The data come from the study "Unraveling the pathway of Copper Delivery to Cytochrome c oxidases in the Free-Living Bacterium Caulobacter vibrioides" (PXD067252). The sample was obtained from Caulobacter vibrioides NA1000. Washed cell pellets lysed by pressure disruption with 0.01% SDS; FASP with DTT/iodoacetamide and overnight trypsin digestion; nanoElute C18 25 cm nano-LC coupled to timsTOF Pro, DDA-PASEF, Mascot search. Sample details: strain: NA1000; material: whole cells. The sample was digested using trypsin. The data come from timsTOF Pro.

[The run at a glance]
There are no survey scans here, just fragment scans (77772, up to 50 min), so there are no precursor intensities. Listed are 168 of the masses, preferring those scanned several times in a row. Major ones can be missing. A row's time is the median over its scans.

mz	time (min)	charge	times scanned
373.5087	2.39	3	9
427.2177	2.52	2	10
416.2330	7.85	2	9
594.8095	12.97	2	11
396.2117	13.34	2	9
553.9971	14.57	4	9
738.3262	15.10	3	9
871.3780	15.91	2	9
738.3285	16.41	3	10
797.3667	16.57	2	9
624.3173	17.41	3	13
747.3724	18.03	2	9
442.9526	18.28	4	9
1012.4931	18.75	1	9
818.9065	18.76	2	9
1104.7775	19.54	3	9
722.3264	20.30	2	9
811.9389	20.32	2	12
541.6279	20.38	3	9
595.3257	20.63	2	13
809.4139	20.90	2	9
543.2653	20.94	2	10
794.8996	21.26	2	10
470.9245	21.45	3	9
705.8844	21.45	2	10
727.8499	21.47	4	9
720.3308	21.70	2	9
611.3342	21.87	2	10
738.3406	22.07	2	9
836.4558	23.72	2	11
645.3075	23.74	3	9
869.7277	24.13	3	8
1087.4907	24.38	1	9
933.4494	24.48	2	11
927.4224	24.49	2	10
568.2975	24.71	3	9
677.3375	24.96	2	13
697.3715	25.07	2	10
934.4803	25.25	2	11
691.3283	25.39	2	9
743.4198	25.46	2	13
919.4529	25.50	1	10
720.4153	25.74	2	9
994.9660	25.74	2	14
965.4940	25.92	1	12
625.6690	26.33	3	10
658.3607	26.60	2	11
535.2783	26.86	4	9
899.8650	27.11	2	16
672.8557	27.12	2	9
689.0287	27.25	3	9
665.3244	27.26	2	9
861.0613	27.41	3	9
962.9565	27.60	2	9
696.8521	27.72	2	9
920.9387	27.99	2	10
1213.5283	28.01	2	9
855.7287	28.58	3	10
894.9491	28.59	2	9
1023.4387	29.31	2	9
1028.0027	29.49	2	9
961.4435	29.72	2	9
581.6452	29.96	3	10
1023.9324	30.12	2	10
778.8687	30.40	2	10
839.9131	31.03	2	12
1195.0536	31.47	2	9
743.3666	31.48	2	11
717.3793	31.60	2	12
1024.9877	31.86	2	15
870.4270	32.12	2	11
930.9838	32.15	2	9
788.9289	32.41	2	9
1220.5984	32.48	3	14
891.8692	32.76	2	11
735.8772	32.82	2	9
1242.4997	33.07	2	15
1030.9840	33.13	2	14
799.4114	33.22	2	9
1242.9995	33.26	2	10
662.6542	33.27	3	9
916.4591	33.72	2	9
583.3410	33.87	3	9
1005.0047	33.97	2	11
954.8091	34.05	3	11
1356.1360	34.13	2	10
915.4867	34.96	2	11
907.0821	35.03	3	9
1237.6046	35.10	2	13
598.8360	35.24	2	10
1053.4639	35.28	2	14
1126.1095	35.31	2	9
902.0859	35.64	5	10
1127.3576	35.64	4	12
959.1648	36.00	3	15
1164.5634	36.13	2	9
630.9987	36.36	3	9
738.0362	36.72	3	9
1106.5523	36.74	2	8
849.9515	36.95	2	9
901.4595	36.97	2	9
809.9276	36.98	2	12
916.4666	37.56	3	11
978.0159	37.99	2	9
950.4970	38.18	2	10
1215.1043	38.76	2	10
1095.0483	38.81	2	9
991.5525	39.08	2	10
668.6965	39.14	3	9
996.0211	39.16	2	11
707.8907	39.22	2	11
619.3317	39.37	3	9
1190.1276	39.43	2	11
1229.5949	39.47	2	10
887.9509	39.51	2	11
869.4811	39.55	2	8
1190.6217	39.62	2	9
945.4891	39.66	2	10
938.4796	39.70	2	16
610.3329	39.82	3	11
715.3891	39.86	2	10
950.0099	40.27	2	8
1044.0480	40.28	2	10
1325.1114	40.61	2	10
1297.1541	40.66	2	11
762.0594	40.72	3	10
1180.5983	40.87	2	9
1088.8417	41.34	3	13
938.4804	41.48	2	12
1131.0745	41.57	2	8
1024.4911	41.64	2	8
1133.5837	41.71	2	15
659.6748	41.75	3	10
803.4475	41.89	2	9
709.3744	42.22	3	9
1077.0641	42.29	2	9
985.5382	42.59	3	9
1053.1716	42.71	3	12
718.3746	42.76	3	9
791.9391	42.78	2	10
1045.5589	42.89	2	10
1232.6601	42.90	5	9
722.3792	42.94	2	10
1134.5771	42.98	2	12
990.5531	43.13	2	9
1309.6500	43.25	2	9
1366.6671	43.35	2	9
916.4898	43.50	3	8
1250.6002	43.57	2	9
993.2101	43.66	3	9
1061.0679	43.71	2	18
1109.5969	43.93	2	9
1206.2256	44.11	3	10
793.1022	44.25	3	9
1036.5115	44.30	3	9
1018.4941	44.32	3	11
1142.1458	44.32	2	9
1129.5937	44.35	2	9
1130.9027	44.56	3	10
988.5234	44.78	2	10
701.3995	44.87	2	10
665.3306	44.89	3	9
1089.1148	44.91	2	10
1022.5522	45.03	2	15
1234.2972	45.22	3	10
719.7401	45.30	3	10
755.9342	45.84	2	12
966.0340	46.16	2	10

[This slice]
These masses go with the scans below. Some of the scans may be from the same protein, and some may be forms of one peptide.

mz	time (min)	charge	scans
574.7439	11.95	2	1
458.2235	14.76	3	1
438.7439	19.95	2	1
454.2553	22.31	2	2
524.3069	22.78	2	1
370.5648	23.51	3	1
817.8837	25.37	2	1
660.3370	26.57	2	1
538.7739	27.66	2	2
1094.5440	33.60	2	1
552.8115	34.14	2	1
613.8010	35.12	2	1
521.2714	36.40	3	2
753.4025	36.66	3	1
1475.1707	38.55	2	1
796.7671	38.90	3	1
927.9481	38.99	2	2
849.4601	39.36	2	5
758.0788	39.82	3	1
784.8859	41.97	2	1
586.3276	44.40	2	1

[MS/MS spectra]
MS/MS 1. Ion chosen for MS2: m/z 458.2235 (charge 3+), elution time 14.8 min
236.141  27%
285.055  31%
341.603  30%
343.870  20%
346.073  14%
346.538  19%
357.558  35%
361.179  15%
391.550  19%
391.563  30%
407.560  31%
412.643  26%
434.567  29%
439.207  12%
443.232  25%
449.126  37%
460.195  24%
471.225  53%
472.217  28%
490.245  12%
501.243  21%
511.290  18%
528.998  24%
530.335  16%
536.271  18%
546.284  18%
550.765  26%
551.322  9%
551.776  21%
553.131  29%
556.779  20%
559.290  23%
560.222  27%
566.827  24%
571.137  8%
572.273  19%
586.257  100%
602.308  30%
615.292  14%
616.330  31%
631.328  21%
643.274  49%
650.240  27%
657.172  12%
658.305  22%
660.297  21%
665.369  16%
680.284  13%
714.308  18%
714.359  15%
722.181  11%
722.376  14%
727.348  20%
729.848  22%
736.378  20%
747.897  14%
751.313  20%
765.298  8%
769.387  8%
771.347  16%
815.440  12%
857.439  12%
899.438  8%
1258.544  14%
Peak labels: 361.179 y_3, 586.257 b_6, 643.274 b_7, 771.347 b_8, 471.225 y_4-H2O, 472.217 y_4-NH3, 769.387 y_7-H2O, 899.438 y_8-NH3, 439.207 b_5-H2O
Candidate peptides:
  DRGAGEGQLQADR: 90%
Source protein: Threonylcarbamoyl-AMP synthase (CCNA_03501, A0A0H3CDG1)

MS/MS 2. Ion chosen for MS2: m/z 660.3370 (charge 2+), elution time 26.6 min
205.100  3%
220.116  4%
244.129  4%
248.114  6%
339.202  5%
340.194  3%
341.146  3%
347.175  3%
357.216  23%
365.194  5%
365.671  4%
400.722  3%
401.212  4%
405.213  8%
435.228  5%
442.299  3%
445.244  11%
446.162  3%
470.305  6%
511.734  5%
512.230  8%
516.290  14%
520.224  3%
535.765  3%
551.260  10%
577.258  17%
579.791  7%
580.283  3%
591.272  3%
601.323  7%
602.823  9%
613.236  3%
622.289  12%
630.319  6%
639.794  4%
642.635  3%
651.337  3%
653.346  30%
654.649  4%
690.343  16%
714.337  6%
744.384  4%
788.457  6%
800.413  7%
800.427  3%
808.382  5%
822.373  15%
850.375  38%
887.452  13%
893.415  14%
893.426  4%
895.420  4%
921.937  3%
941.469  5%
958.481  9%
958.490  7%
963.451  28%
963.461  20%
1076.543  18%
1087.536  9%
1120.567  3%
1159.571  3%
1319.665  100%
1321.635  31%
Peak labels: 405.213 y_3, 577.258 y_5, 690.343 y_6, 850.375 y_7, 963.461 y_8, 1076.543 y_9, 602.823 y_10++, 244.129 b_2, 357.216 b_3, 470.305 b_4, 800.427 b_7, 400.722 b_7++, 339.202 b_3-H2O, 651.337 precursor-H2O++, 1319.665 precursor
Candidate peptides:
  DKIIC(+57.02)IGDETR: 99%
Source protein: GPH-family phosphatase (CCNA_01715, A0A0H3C789)
Looks chimeric with: HGAVADAAEAEASFHAQAAR (3+, m/z 660.65): 365.194 b_4, 516.290 y_5, 551.260 b_6, 653.346 y_6, 800.413 y_7, 822.373 b_9, 887.452 y_8, 893.415 b_10, 958.490 y_9, 1087.536 y_10

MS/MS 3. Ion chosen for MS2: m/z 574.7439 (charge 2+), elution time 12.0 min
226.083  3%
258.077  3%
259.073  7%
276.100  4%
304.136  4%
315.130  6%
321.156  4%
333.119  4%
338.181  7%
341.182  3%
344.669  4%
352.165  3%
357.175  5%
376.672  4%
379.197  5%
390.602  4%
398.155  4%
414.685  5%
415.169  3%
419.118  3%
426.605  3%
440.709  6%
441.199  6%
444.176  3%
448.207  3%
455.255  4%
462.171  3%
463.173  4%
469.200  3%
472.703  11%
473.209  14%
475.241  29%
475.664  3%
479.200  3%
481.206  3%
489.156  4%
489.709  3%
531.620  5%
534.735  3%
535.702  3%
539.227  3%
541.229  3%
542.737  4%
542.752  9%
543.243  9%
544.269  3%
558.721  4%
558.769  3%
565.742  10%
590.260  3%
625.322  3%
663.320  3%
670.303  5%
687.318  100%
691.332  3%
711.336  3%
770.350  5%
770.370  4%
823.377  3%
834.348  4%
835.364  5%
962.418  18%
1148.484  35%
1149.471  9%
Peak labels: 338.181 y_2, 475.241 y_3, 590.260 y_4, 687.318 y_5, 834.348 y_6, 962.418 y_7, 539.227 y_8++, 315.130 b_3, 462.171 b_4, 321.156 y_2-NH3, 670.303 y_5-NH3, 472.703 y_7-H2O++, 565.742 precursor-H2O++, 1148.484 precursor, 276.100 int(QM(+15.99))
Candidate peptides:
  ADQM(+15.99)PDHYR: 99%
Source protein: GTPase Der (der, A0A0H3CA55)

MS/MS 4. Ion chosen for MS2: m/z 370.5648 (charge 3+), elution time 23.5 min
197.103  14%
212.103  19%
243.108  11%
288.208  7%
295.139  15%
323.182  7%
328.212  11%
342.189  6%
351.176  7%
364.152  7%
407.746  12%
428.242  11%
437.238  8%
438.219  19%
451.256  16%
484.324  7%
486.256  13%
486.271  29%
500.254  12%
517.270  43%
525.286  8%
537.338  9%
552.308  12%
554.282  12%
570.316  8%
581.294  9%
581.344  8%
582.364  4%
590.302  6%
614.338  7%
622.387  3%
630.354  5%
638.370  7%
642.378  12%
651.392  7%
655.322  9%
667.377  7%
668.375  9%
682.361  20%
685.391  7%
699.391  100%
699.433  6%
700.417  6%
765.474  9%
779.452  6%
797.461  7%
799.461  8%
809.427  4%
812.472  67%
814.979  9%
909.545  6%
Peak labels: 486.271 y_5, 642.378 y_6, 699.391 y_7, 812.472 y_8, 682.361 y_7-NH3, 243.108 int(NAG)
Candidate peptides:
  IAIIGRPNAGK: 90%
Source protein: GTPase Der (der, A0A0H3CA55)

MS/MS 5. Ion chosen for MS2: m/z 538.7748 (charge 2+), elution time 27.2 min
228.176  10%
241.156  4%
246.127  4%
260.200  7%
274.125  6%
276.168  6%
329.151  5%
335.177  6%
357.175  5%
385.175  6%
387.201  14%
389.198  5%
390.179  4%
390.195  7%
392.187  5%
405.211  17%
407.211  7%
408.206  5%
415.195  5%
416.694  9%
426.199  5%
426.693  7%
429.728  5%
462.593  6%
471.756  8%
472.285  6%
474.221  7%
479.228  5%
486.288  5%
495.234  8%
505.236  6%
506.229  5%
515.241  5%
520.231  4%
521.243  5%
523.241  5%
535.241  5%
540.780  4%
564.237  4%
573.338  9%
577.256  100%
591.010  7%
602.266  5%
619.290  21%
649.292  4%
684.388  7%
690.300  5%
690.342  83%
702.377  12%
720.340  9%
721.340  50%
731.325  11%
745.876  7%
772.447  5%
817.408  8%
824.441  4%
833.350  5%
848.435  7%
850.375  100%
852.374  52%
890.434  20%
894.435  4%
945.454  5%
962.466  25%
Compared with scan 2, this peptide measures about 243.12 Da lighter. Shared peaks include that scan's y_3, y_5, y_6 and y_7.
Peak labels: 276.168 y_2, 405.211 y_3, 520.231 y_4, 577.256 y_5, 690.342 y_6, 850.375 y_7, 387.201 b_3, 833.350 y_7-NH3, 945.454 y_8-H2O, 246.127 int(IC(+57.02)-CO), 274.125 int(IC(+57.02))
Candidate peptides:
  IIC(+57.02)IGDETR: 99%
Source protein: GPH-family phosphatase (CCNA_01715, A0A0H3C789)

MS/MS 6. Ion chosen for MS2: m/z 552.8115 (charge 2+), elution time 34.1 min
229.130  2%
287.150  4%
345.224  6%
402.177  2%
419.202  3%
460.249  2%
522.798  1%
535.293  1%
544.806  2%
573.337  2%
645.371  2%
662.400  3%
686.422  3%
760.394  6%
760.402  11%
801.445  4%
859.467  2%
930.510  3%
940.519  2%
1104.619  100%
Peak labels: 345.224 y_3, 460.249 y_4, 573.337 y_5, 686.422 y_6, 801.445 y_7, 419.202 b_3, 645.371 b_5, 760.402 b_6, 859.467 b_7, 930.510 b_8, 229.130 y_2-NH3, 940.519 y_8-NH3, 287.150 b_2-NH3, 402.177 b_3-NH3, 1104.619 precursor
Candidate peptides:
  FRDLLDVAR: 99%
Source protein: tRNA-specific 2-thiouridylase MnmA (mnmA, P58074)

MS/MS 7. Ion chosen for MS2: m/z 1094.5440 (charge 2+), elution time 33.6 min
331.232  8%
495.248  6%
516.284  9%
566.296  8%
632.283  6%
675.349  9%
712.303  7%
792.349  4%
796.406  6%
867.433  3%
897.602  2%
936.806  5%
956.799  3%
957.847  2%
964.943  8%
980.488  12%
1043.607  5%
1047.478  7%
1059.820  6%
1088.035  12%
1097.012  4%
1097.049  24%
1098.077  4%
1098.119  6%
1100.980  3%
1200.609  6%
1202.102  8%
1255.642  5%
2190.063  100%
Peak labels: 495.248 y_5, 566.296 y_6, 980.488 y_10, 1255.642 y_12
Candidate peptides:
  FLAVEDEEFKNAQTAGGYAK: 60%
Source protein: NAD(P) transhydrogenase subunit alpha part 1 (CCNA_03414, A0A0H3CC88), if the peptide is right

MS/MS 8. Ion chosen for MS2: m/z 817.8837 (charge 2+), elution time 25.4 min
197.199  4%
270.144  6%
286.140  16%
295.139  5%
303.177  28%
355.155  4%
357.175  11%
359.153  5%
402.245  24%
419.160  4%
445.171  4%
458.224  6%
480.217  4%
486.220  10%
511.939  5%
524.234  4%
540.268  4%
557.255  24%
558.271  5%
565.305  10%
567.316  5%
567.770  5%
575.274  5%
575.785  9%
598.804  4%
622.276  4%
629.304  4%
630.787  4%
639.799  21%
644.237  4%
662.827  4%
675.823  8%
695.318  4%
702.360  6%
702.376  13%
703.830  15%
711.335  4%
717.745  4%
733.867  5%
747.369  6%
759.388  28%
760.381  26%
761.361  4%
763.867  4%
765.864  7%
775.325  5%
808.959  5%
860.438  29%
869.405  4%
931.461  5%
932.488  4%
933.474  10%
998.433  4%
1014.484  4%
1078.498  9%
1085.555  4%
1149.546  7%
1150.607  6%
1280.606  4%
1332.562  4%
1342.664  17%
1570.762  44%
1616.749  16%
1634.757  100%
Peak labels: 303.177 y_2, 402.245 y_3, 565.305 y_4, 702.376 y_5, 759.388 y_6, 860.438 y_7, 931.461 y_8, 1078.498 y_9, 1149.546 y_10, 575.274 y_10++, 639.799 y_11++, 703.830 y_13++, 760.381 y_14++, 286.140 b_3, 357.175 b_4, 486.220 b_5, 557.255 b_6, 775.325 b_8, 630.787 y_11-H2O++, 695.318 y_13-NH3++, 711.335 b_8-CH4SO, 458.224 a_5, 1634.757 precursor, 419.160 int(AEAM(+15.99))
Candidate peptides:
  DLGAEAM(+15.99)ATGHYVQR: 99%
Source protein: tRNA-specific 2-thiouridylase MnmA (mnmA, P58074)

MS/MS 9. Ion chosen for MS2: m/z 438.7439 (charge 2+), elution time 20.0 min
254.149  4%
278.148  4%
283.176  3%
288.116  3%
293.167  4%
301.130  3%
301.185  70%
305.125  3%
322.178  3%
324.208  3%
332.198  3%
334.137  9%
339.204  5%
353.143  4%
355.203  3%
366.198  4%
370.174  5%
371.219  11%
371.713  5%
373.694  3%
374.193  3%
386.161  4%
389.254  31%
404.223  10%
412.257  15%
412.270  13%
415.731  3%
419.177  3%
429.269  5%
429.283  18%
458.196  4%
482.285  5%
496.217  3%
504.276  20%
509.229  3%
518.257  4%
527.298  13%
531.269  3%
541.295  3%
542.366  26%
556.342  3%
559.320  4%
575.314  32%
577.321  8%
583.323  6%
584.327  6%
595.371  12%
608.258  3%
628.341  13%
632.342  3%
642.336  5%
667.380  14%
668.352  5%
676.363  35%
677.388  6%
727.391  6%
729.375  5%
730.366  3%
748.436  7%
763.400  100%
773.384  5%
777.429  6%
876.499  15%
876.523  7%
Peak labels: 389.254 y_3, 504.276 y_4, 575.314 y_5, 676.363 y_6, 763.400 y_7, 373.694 y_7-NH3++, 355.203 b_4-H2O
Candidate peptides:
  LSTADTIR: 99%
Source protein: GTPase Der (der, A0A0H3CA55)

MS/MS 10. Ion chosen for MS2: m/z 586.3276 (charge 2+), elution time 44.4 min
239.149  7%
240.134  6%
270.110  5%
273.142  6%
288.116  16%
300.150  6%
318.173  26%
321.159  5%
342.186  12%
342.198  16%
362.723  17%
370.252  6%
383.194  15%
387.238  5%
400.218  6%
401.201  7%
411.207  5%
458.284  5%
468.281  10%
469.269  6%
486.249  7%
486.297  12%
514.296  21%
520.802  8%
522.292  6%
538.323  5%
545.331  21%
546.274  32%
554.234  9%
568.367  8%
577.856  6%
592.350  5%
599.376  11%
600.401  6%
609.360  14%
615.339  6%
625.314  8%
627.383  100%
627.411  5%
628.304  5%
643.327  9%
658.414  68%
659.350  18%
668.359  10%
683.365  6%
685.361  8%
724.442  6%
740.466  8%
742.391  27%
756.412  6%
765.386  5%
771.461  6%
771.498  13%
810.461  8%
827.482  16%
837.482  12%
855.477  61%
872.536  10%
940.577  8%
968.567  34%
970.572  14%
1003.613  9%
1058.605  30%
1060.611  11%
Peak labels: none
Candidate peptides: no peptide assigned
Part of the spectrum fits: LGETLLEVLKG (2+, m/z 586.35): 401.201 b_4, 545.331 y_5, 658.414 y_6, 756.412 b_7, 771.498 y_7, 855.477 b_8, 968.567 b_9, 1058.605 y_10

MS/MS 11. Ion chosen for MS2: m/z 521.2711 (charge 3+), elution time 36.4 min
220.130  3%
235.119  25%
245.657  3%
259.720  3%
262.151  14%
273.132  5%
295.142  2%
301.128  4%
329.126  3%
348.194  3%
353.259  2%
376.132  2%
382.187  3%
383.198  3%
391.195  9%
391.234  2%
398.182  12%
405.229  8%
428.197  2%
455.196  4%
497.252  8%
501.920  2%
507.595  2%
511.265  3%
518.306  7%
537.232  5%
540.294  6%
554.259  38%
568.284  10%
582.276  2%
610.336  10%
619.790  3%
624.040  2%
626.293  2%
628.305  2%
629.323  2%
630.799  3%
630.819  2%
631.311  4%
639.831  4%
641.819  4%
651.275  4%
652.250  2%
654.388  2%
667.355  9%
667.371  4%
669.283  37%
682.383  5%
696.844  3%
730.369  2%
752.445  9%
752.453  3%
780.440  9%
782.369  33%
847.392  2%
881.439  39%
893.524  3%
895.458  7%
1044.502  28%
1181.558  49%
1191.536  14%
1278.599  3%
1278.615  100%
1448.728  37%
Peak labels: 262.151 y_2, 391.195 y_3, 554.259 y_4, 669.283 y_5, 782.369 y_6, 881.439 y_7, 1044.502 y_8, 1181.558 y_9, 1278.615 y_10, 1448.728 y_12, 518.306 b_5, 780.440 b_7, 893.524 b_8, 537.232 y_4-NH3, 651.275 y_5-H2O, 582.276 y_9-H2O++, 630.799 y_10-H2O++, 752.445 a_7, 235.119 int(PH), 301.128 int(HY), 398.182 int(PHY), 497.252 int(PHYV), 511.265 int(IPHY), 610.336 int(PHYVL)
Candidate peptides:
  IGIPHYVLDYESR: 99%
Source protein: tRNA-specific 2-thiouridylase MnmA (mnmA, P58074)

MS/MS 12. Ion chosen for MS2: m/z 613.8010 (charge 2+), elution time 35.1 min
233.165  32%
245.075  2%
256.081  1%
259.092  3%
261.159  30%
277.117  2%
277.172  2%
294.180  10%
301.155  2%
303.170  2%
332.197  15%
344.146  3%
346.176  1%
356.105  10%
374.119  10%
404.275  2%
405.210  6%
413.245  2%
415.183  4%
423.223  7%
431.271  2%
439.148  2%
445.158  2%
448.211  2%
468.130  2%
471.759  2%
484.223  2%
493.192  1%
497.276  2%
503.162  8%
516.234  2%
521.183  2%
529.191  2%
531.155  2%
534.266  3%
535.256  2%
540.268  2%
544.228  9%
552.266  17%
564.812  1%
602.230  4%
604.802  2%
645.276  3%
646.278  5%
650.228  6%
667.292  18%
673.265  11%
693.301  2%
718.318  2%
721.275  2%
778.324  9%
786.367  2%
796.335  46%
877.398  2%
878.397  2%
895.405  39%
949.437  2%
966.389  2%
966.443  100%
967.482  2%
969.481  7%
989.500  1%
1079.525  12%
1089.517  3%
Peak labels: 294.180 y_2, 423.223 y_3, 552.266 y_4, 667.292 y_5, 796.335 y_6, 895.405 y_7, 448.211 y_7++, 966.443 y_8, 1079.525 y_9, 540.268 y_9++, 261.159 b_2, 332.197 b_3, 431.271 b_4, 405.210 y_3-H2O, 778.324 y_6-H2O, 877.398 y_7-H2O, 786.367 b_7-H2O, 233.165 a_2, 604.802 precursor-H2O++, 245.075 int(ED), 259.092 int(EE), 277.117 int(EF), 344.146 int(VED), 374.119 int(EDE), 415.183 int(AVED), 503.162 int(EDEE), 878.397 y_7-H2O isotope
Candidate peptides:
  FLAVEDEEFK: 99%
Source protein: NAD(P) transhydrogenase subunit alpha part 1 (CCNA_03414, A0A0H3CC88)

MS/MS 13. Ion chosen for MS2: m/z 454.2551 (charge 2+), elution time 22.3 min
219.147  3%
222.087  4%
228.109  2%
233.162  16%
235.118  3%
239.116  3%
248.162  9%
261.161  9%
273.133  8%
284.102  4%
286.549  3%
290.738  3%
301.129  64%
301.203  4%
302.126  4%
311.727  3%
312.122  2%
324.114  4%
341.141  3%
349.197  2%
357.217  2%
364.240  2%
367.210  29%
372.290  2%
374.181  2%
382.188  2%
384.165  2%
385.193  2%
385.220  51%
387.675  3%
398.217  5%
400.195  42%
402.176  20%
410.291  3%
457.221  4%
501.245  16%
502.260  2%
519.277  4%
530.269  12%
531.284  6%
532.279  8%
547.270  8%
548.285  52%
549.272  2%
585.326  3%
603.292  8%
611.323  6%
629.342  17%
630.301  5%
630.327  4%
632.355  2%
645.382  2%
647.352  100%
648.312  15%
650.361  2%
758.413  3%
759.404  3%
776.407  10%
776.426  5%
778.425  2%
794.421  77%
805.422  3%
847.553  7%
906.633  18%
Peak labels: 248.162 y_2, 385.220 y_3, 548.285 y_4, 647.352 y_5, 794.421 y_6, 261.161 b_2, 367.210 y_3-H2O, 530.269 y_4-H2O, 629.342 y_5-H2O, 630.327 y_5-NH3, 776.407 y_6-H2O, 233.162 a_2, 239.116 int(HT), 273.133 int(YH-CO), 301.129 int(YH), 384.165 int(YHT-H2O), 402.176 int(YHT), 501.245 int(VYHT), 547.270 int(FVYH)
Candidate peptides:
  LFVYHTK: 99%
Source protein: Protoporphyrinogen IX oxidase (CCNA_03877, A0A0H3CCQ1)

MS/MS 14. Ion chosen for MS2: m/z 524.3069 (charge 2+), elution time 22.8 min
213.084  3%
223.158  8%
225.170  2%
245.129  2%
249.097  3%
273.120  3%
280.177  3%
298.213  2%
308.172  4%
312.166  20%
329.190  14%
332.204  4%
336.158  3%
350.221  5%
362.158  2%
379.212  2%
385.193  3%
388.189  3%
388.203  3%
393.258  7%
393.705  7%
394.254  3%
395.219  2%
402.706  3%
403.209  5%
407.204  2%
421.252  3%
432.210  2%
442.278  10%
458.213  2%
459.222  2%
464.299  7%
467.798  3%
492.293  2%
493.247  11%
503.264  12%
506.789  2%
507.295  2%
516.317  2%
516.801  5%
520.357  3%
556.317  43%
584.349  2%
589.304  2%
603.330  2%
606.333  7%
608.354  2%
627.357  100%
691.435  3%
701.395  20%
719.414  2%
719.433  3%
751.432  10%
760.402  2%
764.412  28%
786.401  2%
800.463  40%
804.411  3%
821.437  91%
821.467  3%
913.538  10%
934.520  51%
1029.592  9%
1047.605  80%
Peak labels: 329.190 y_3, 442.278 y_4, 556.317 y_5, 627.357 y_6, 764.412 y_7, 821.437 y_8, 934.520 y_9, 421.252 b_4, 492.293 b_5, 606.333 b_6, 719.414 b_7, 312.166 y_3-NH3, 804.411 y_8-NH3, 402.706 y_8-NH3++, 589.304 b_6-NH3, 701.395 b_7-H2O, 393.258 a_4, 464.299 a_5, 1047.605 precursor, 308.172 int(LGH)
Candidate peptides:
  ILGHANLPGR: 99%
Source protein: NAD(P) transhydrogenase subunit alpha part 1 (CCNA_03414, A0A0H3CC88)

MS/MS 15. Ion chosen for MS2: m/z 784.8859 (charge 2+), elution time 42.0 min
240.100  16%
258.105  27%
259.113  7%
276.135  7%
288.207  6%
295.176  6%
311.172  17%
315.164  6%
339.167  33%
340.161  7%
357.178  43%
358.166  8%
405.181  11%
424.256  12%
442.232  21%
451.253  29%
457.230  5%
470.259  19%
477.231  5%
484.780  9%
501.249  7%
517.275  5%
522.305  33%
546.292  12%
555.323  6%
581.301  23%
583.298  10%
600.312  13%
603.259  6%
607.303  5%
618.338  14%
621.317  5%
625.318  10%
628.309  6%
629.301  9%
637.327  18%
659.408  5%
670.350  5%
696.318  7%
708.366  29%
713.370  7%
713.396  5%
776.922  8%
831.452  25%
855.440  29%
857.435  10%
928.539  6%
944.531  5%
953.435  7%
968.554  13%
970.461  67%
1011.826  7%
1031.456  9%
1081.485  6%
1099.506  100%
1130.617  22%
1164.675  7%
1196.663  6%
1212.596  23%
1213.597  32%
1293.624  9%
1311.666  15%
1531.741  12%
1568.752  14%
Peak labels: 288.207 y_2, 522.305 y_4, 637.327 y_5, 708.366 y_6, 855.440 y_7, 970.461 y_8, 1099.506 y_9, 1212.596 y_10, 1311.666 y_11, 258.105 b_2, 357.178 b_3, 470.259 b_4, 953.435 y_8-NH3, 477.231 y_8-NH3++, 1081.485 y_9-H2O, 1293.624 y_11-H2O, 240.100 b_2-H2O, 339.167 b_3-H2O, 581.301 b_5-H2O, 696.318 b_6-H2O, 1568.752 precursor, 457.230 int(VIED), 1213.597 y_10 isotope
Candidate peptides:
  EQVIEDFADAYLR: 99%
Source protein: tRNA-specific 2-thiouridylase MnmA (mnmA, P58074)
Looks chimeric with: QFEPVPQLLENVR (2+, m/z 784.93): 276.135 b_2, 405.181 b_3, 517.275 y_4, 968.554 y_8, 1164.675 y_10

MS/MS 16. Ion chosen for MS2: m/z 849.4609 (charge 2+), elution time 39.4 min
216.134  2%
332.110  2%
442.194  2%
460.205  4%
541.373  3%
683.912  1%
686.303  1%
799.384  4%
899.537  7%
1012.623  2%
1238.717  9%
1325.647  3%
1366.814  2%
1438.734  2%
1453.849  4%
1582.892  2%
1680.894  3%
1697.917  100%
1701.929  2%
Peak labels: none
Candidate peptides: unknown

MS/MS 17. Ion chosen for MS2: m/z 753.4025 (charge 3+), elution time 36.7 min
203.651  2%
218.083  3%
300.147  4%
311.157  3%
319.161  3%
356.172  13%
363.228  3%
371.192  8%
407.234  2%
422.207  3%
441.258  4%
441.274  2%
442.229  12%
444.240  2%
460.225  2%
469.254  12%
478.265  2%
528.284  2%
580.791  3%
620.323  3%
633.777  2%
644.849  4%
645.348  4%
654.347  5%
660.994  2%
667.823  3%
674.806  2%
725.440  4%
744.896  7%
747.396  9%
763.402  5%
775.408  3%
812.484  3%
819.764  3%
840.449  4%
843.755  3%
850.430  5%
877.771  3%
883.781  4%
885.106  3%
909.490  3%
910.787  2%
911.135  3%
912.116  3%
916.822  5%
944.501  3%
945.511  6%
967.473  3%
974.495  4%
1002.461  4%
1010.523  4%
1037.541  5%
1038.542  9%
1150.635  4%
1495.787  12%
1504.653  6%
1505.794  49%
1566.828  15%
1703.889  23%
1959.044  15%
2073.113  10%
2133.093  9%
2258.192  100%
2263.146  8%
Peak labels: 725.440 y_6, 363.228 y_6++, 812.484 y_7, 1495.787 y_14, 1566.828 y_15, 1703.889 y_16, 944.501 y_18++, 1959.044 y_19, 371.192 b_4, 442.229 b_5, 763.402 b_8, 775.408 y_15-NH3++, 747.396 precursor-H2O+++, 2258.192 precursor
Candidate peptides:
  DALAALHAPASEADLSPLSRPR: 90%
Source protein: ATP-dependent DNA helicase recG (recG, A0A0H3C9J8)

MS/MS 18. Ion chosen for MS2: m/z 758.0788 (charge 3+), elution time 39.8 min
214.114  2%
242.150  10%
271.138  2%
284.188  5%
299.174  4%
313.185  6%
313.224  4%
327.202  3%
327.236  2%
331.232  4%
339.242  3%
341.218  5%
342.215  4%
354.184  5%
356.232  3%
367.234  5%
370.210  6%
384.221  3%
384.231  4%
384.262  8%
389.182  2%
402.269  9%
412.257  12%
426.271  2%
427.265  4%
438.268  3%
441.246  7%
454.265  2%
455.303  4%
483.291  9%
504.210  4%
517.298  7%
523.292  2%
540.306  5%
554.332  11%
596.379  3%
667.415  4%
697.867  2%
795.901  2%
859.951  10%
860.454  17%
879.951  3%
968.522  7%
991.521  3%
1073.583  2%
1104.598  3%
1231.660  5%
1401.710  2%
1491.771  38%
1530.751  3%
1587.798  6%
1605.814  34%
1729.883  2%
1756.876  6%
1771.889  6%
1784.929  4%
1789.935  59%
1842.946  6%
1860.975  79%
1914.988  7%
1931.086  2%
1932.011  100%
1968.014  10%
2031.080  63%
Peak labels: 331.232 y_3, 402.269 y_4, 517.298 y_5, 1231.660 y_11, 697.867 y_12++, 1491.771 y_13, 1605.814 y_14, 859.951 y_15++, 1789.935 y_16, 1860.975 y_17, 1932.011 y_18, 2031.080 y_19, 242.150 b_3, 341.218 b_4, 412.257 b_5, 483.291 b_6, 554.332 b_7, 667.415 b_8, 313.224 y_3-H2O, 384.262 y_4-H2O, 1587.798 y_14-H2O, 1842.946 y_17-H2O, 1914.988 y_18-NH3, 299.174 int(ALN), 313.185 int(VAAA), 327.202 int(AAAL), 370.210 int(AALN), 389.182 int(PYQ), 504.210 int(PYQD), 860.454 y_15++ isotope
Candidate peptides:
  GAIVAAALNPYQDKETLDALAK: 99%
Source protein: NAD(P) transhydrogenase subunit alpha part 1 (CCNA_03414, A0A0H3CC88)

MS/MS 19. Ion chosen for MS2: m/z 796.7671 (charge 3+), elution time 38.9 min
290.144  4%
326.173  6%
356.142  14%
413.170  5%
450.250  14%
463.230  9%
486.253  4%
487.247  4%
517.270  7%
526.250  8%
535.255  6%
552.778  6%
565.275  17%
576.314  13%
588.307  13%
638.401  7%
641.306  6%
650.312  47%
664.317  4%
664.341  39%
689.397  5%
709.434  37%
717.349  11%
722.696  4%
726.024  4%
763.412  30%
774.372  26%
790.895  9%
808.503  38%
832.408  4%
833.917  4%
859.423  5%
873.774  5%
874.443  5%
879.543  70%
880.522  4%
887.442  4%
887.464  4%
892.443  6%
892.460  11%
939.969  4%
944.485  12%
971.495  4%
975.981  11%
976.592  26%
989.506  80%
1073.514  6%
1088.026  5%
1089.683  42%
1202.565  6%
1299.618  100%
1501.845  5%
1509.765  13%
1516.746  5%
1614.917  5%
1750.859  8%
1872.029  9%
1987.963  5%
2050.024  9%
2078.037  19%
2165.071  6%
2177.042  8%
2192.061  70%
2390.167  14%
Peak labels: 290.144 y_2, 517.270 y_4, 588.307 y_5, 717.349 y_6, 774.372 y_7, 887.464 y_8, 944.485 y_9, 1073.514 y_10, 1202.565 y_11, 1299.618 y_12, 650.312 y_12++, 1509.765 y_14, 790.895 y_15++, 638.401 b_6, 709.434 b_7, 808.503 b_8, 879.543 b_9, 976.592 b_10, 1089.683 b_11, 1501.845 b_15, 1614.917 b_16, 1872.029 b_19, 641.306 y_12-H2O++, 356.142 int(PEE), 526.250 int(PEEGL)
Candidate peptides:
  IRPSAIAVAPIPEEGLGEAINDR: 99%
Source protein: Threonylcarbamoyl-AMP synthase (CCNA_03501, A0A0H3CDG1)

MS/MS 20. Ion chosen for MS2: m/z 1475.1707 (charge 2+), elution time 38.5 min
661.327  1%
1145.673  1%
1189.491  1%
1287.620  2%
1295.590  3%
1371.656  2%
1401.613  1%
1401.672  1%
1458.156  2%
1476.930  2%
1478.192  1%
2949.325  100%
Peak labels: none
Candidate peptides: not identified

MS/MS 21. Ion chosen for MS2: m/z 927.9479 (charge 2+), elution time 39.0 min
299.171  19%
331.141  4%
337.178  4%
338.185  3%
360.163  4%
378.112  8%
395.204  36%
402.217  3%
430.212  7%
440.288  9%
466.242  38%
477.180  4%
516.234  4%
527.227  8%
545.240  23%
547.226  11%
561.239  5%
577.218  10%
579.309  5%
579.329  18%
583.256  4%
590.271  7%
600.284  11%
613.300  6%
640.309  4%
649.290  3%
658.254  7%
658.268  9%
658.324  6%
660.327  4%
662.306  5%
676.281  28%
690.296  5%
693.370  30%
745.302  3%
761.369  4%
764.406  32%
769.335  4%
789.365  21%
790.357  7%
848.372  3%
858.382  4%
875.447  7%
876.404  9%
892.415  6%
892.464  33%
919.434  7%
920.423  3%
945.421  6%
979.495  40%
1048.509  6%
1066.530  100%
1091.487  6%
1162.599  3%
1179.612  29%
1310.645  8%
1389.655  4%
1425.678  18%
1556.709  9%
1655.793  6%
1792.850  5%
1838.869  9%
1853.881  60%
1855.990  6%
Peak labels: 338.185 y_2, 395.204 y_3, 466.242 y_4, 579.329 y_5, 693.370 y_6, 764.406 y_7, 892.464 y_8, 979.495 y_9, 1066.530 y_10, 1179.612 y_11, 1310.645 y_12, 1425.678 y_13, 1556.709 y_14, 1655.793 y_15, 299.171 b_3, 430.212 b_4, 545.240 b_5, 676.281 b_6, 789.365 b_7, 876.404 b_8, 1091.487 b_10, 1389.655 b_13, 875.447 y_8-NH3, 1048.509 y_10-H2O, 527.227 b_5-H2O, 658.268 b_6-H2O, 858.382 b_8-H2O, 945.421 b_9-H2O, 402.217 a_4, 761.369 a_7, 919.434 precursor-NH3++
Candidate peptides:
  AQVMDMLSSQANLAGYR: 99%
Source protein: NAD(P) transhydrogenase subunit alpha part 1 (CCNA_03414, A0A0H3CC88)

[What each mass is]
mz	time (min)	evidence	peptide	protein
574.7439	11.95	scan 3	ADQM(+15.99)PDHYR	der
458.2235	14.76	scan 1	DRGAGEGQLQADR	Threonylcarbamoyl-AMP synthase (A0A0H3CDG1)
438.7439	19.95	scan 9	LSTADTIR	der
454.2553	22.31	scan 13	LFVYHTK	Protoporphyrinogen IX oxidase (A0A0H3CCQ1)
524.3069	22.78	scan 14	ILGHANLPGR	NAD(P) transhydrogenase subunit alpha part 1 (A0A0H3CC88)
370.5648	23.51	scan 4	IAIIGRPNAGK	der
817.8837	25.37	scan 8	DLGAEAM(+15.99)ATGHYVQR	mnmA
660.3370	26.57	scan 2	DKIIC(+57.02)IGDETR	GPH-family phosphatase (A0A0H3C789)
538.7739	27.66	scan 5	IIC(+57.02)IGDETR	GPH-family phosphatase (A0A0H3C789)
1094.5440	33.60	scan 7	FLAVEDEEFKNAQTAGGYAK (uncertain)	NAD(P) transhydrogenase subunit alpha part 1 (A0A0H3CC88), if the peptide is right
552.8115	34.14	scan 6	FRDLLDVAR	mnmA
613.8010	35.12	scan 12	FLAVEDEEFK	NAD(P) transhydrogenase subunit alpha part 1 (A0A0H3CC88)
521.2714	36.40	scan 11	IGIPHYVLDYESR	mnmA
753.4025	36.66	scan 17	DALAALHAPASEADLSPLSRPR	recG
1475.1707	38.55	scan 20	unknown	-
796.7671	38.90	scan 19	IRPSAIAVAPIPEEGLGEAINDR	Threonylcarbamoyl-AMP synthase (A0A0H3CDG1)
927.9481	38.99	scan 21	AQVMDMLSSQANLAGYR	NAD(P) transhydrogenase subunit alpha part 1 (A0A0H3CC88)
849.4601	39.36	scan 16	unknown	-
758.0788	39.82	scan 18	GAIVAAALNPYQDKETLDALAK	NAD(P) transhydrogenase subunit alpha part 1 (A0A0H3CC88)
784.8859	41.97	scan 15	EQVIEDFADAYLR	mnmA
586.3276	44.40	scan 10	unknown	-

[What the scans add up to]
- Scans 1 and 19: 2 peptides of Threonylcarbamoyl-AMP synthase (CCNA_03501, A0A0H3CDG1). These scans cover residues 7-19 and 294-316 of its 325 residues.
- Scans 2 and 5: 2 peptides of GPH-family phosphatase (CCNA_01715, A0A0H3C789). These scans cover residues 164-174 of its 228 residues.
- Scans 3, 4 and 9: 3 peptides of GTPase Der (der, A0A0H3CA55). These scans cover residues 181-191, 249-256 and 405-413 of its 588 residues.
- Scans 6, 8, 11 and 15: 4 peptides of tRNA-specific 2-thiouridylase MnmA (mnmA, P58074). These scans cover residues 73-85, 88-100 and 116-139 of its 383 residues.
- Scans 12, 14, 18 and 21: 4 peptides of NAD(P) transhydrogenase subunit alpha part 1 (CCNA_03414, A0A0H3CC88). These scans cover residues 91-112, 129-145, 216-225 and 316-325 of its 380 residues. Scan 7 may belong here too.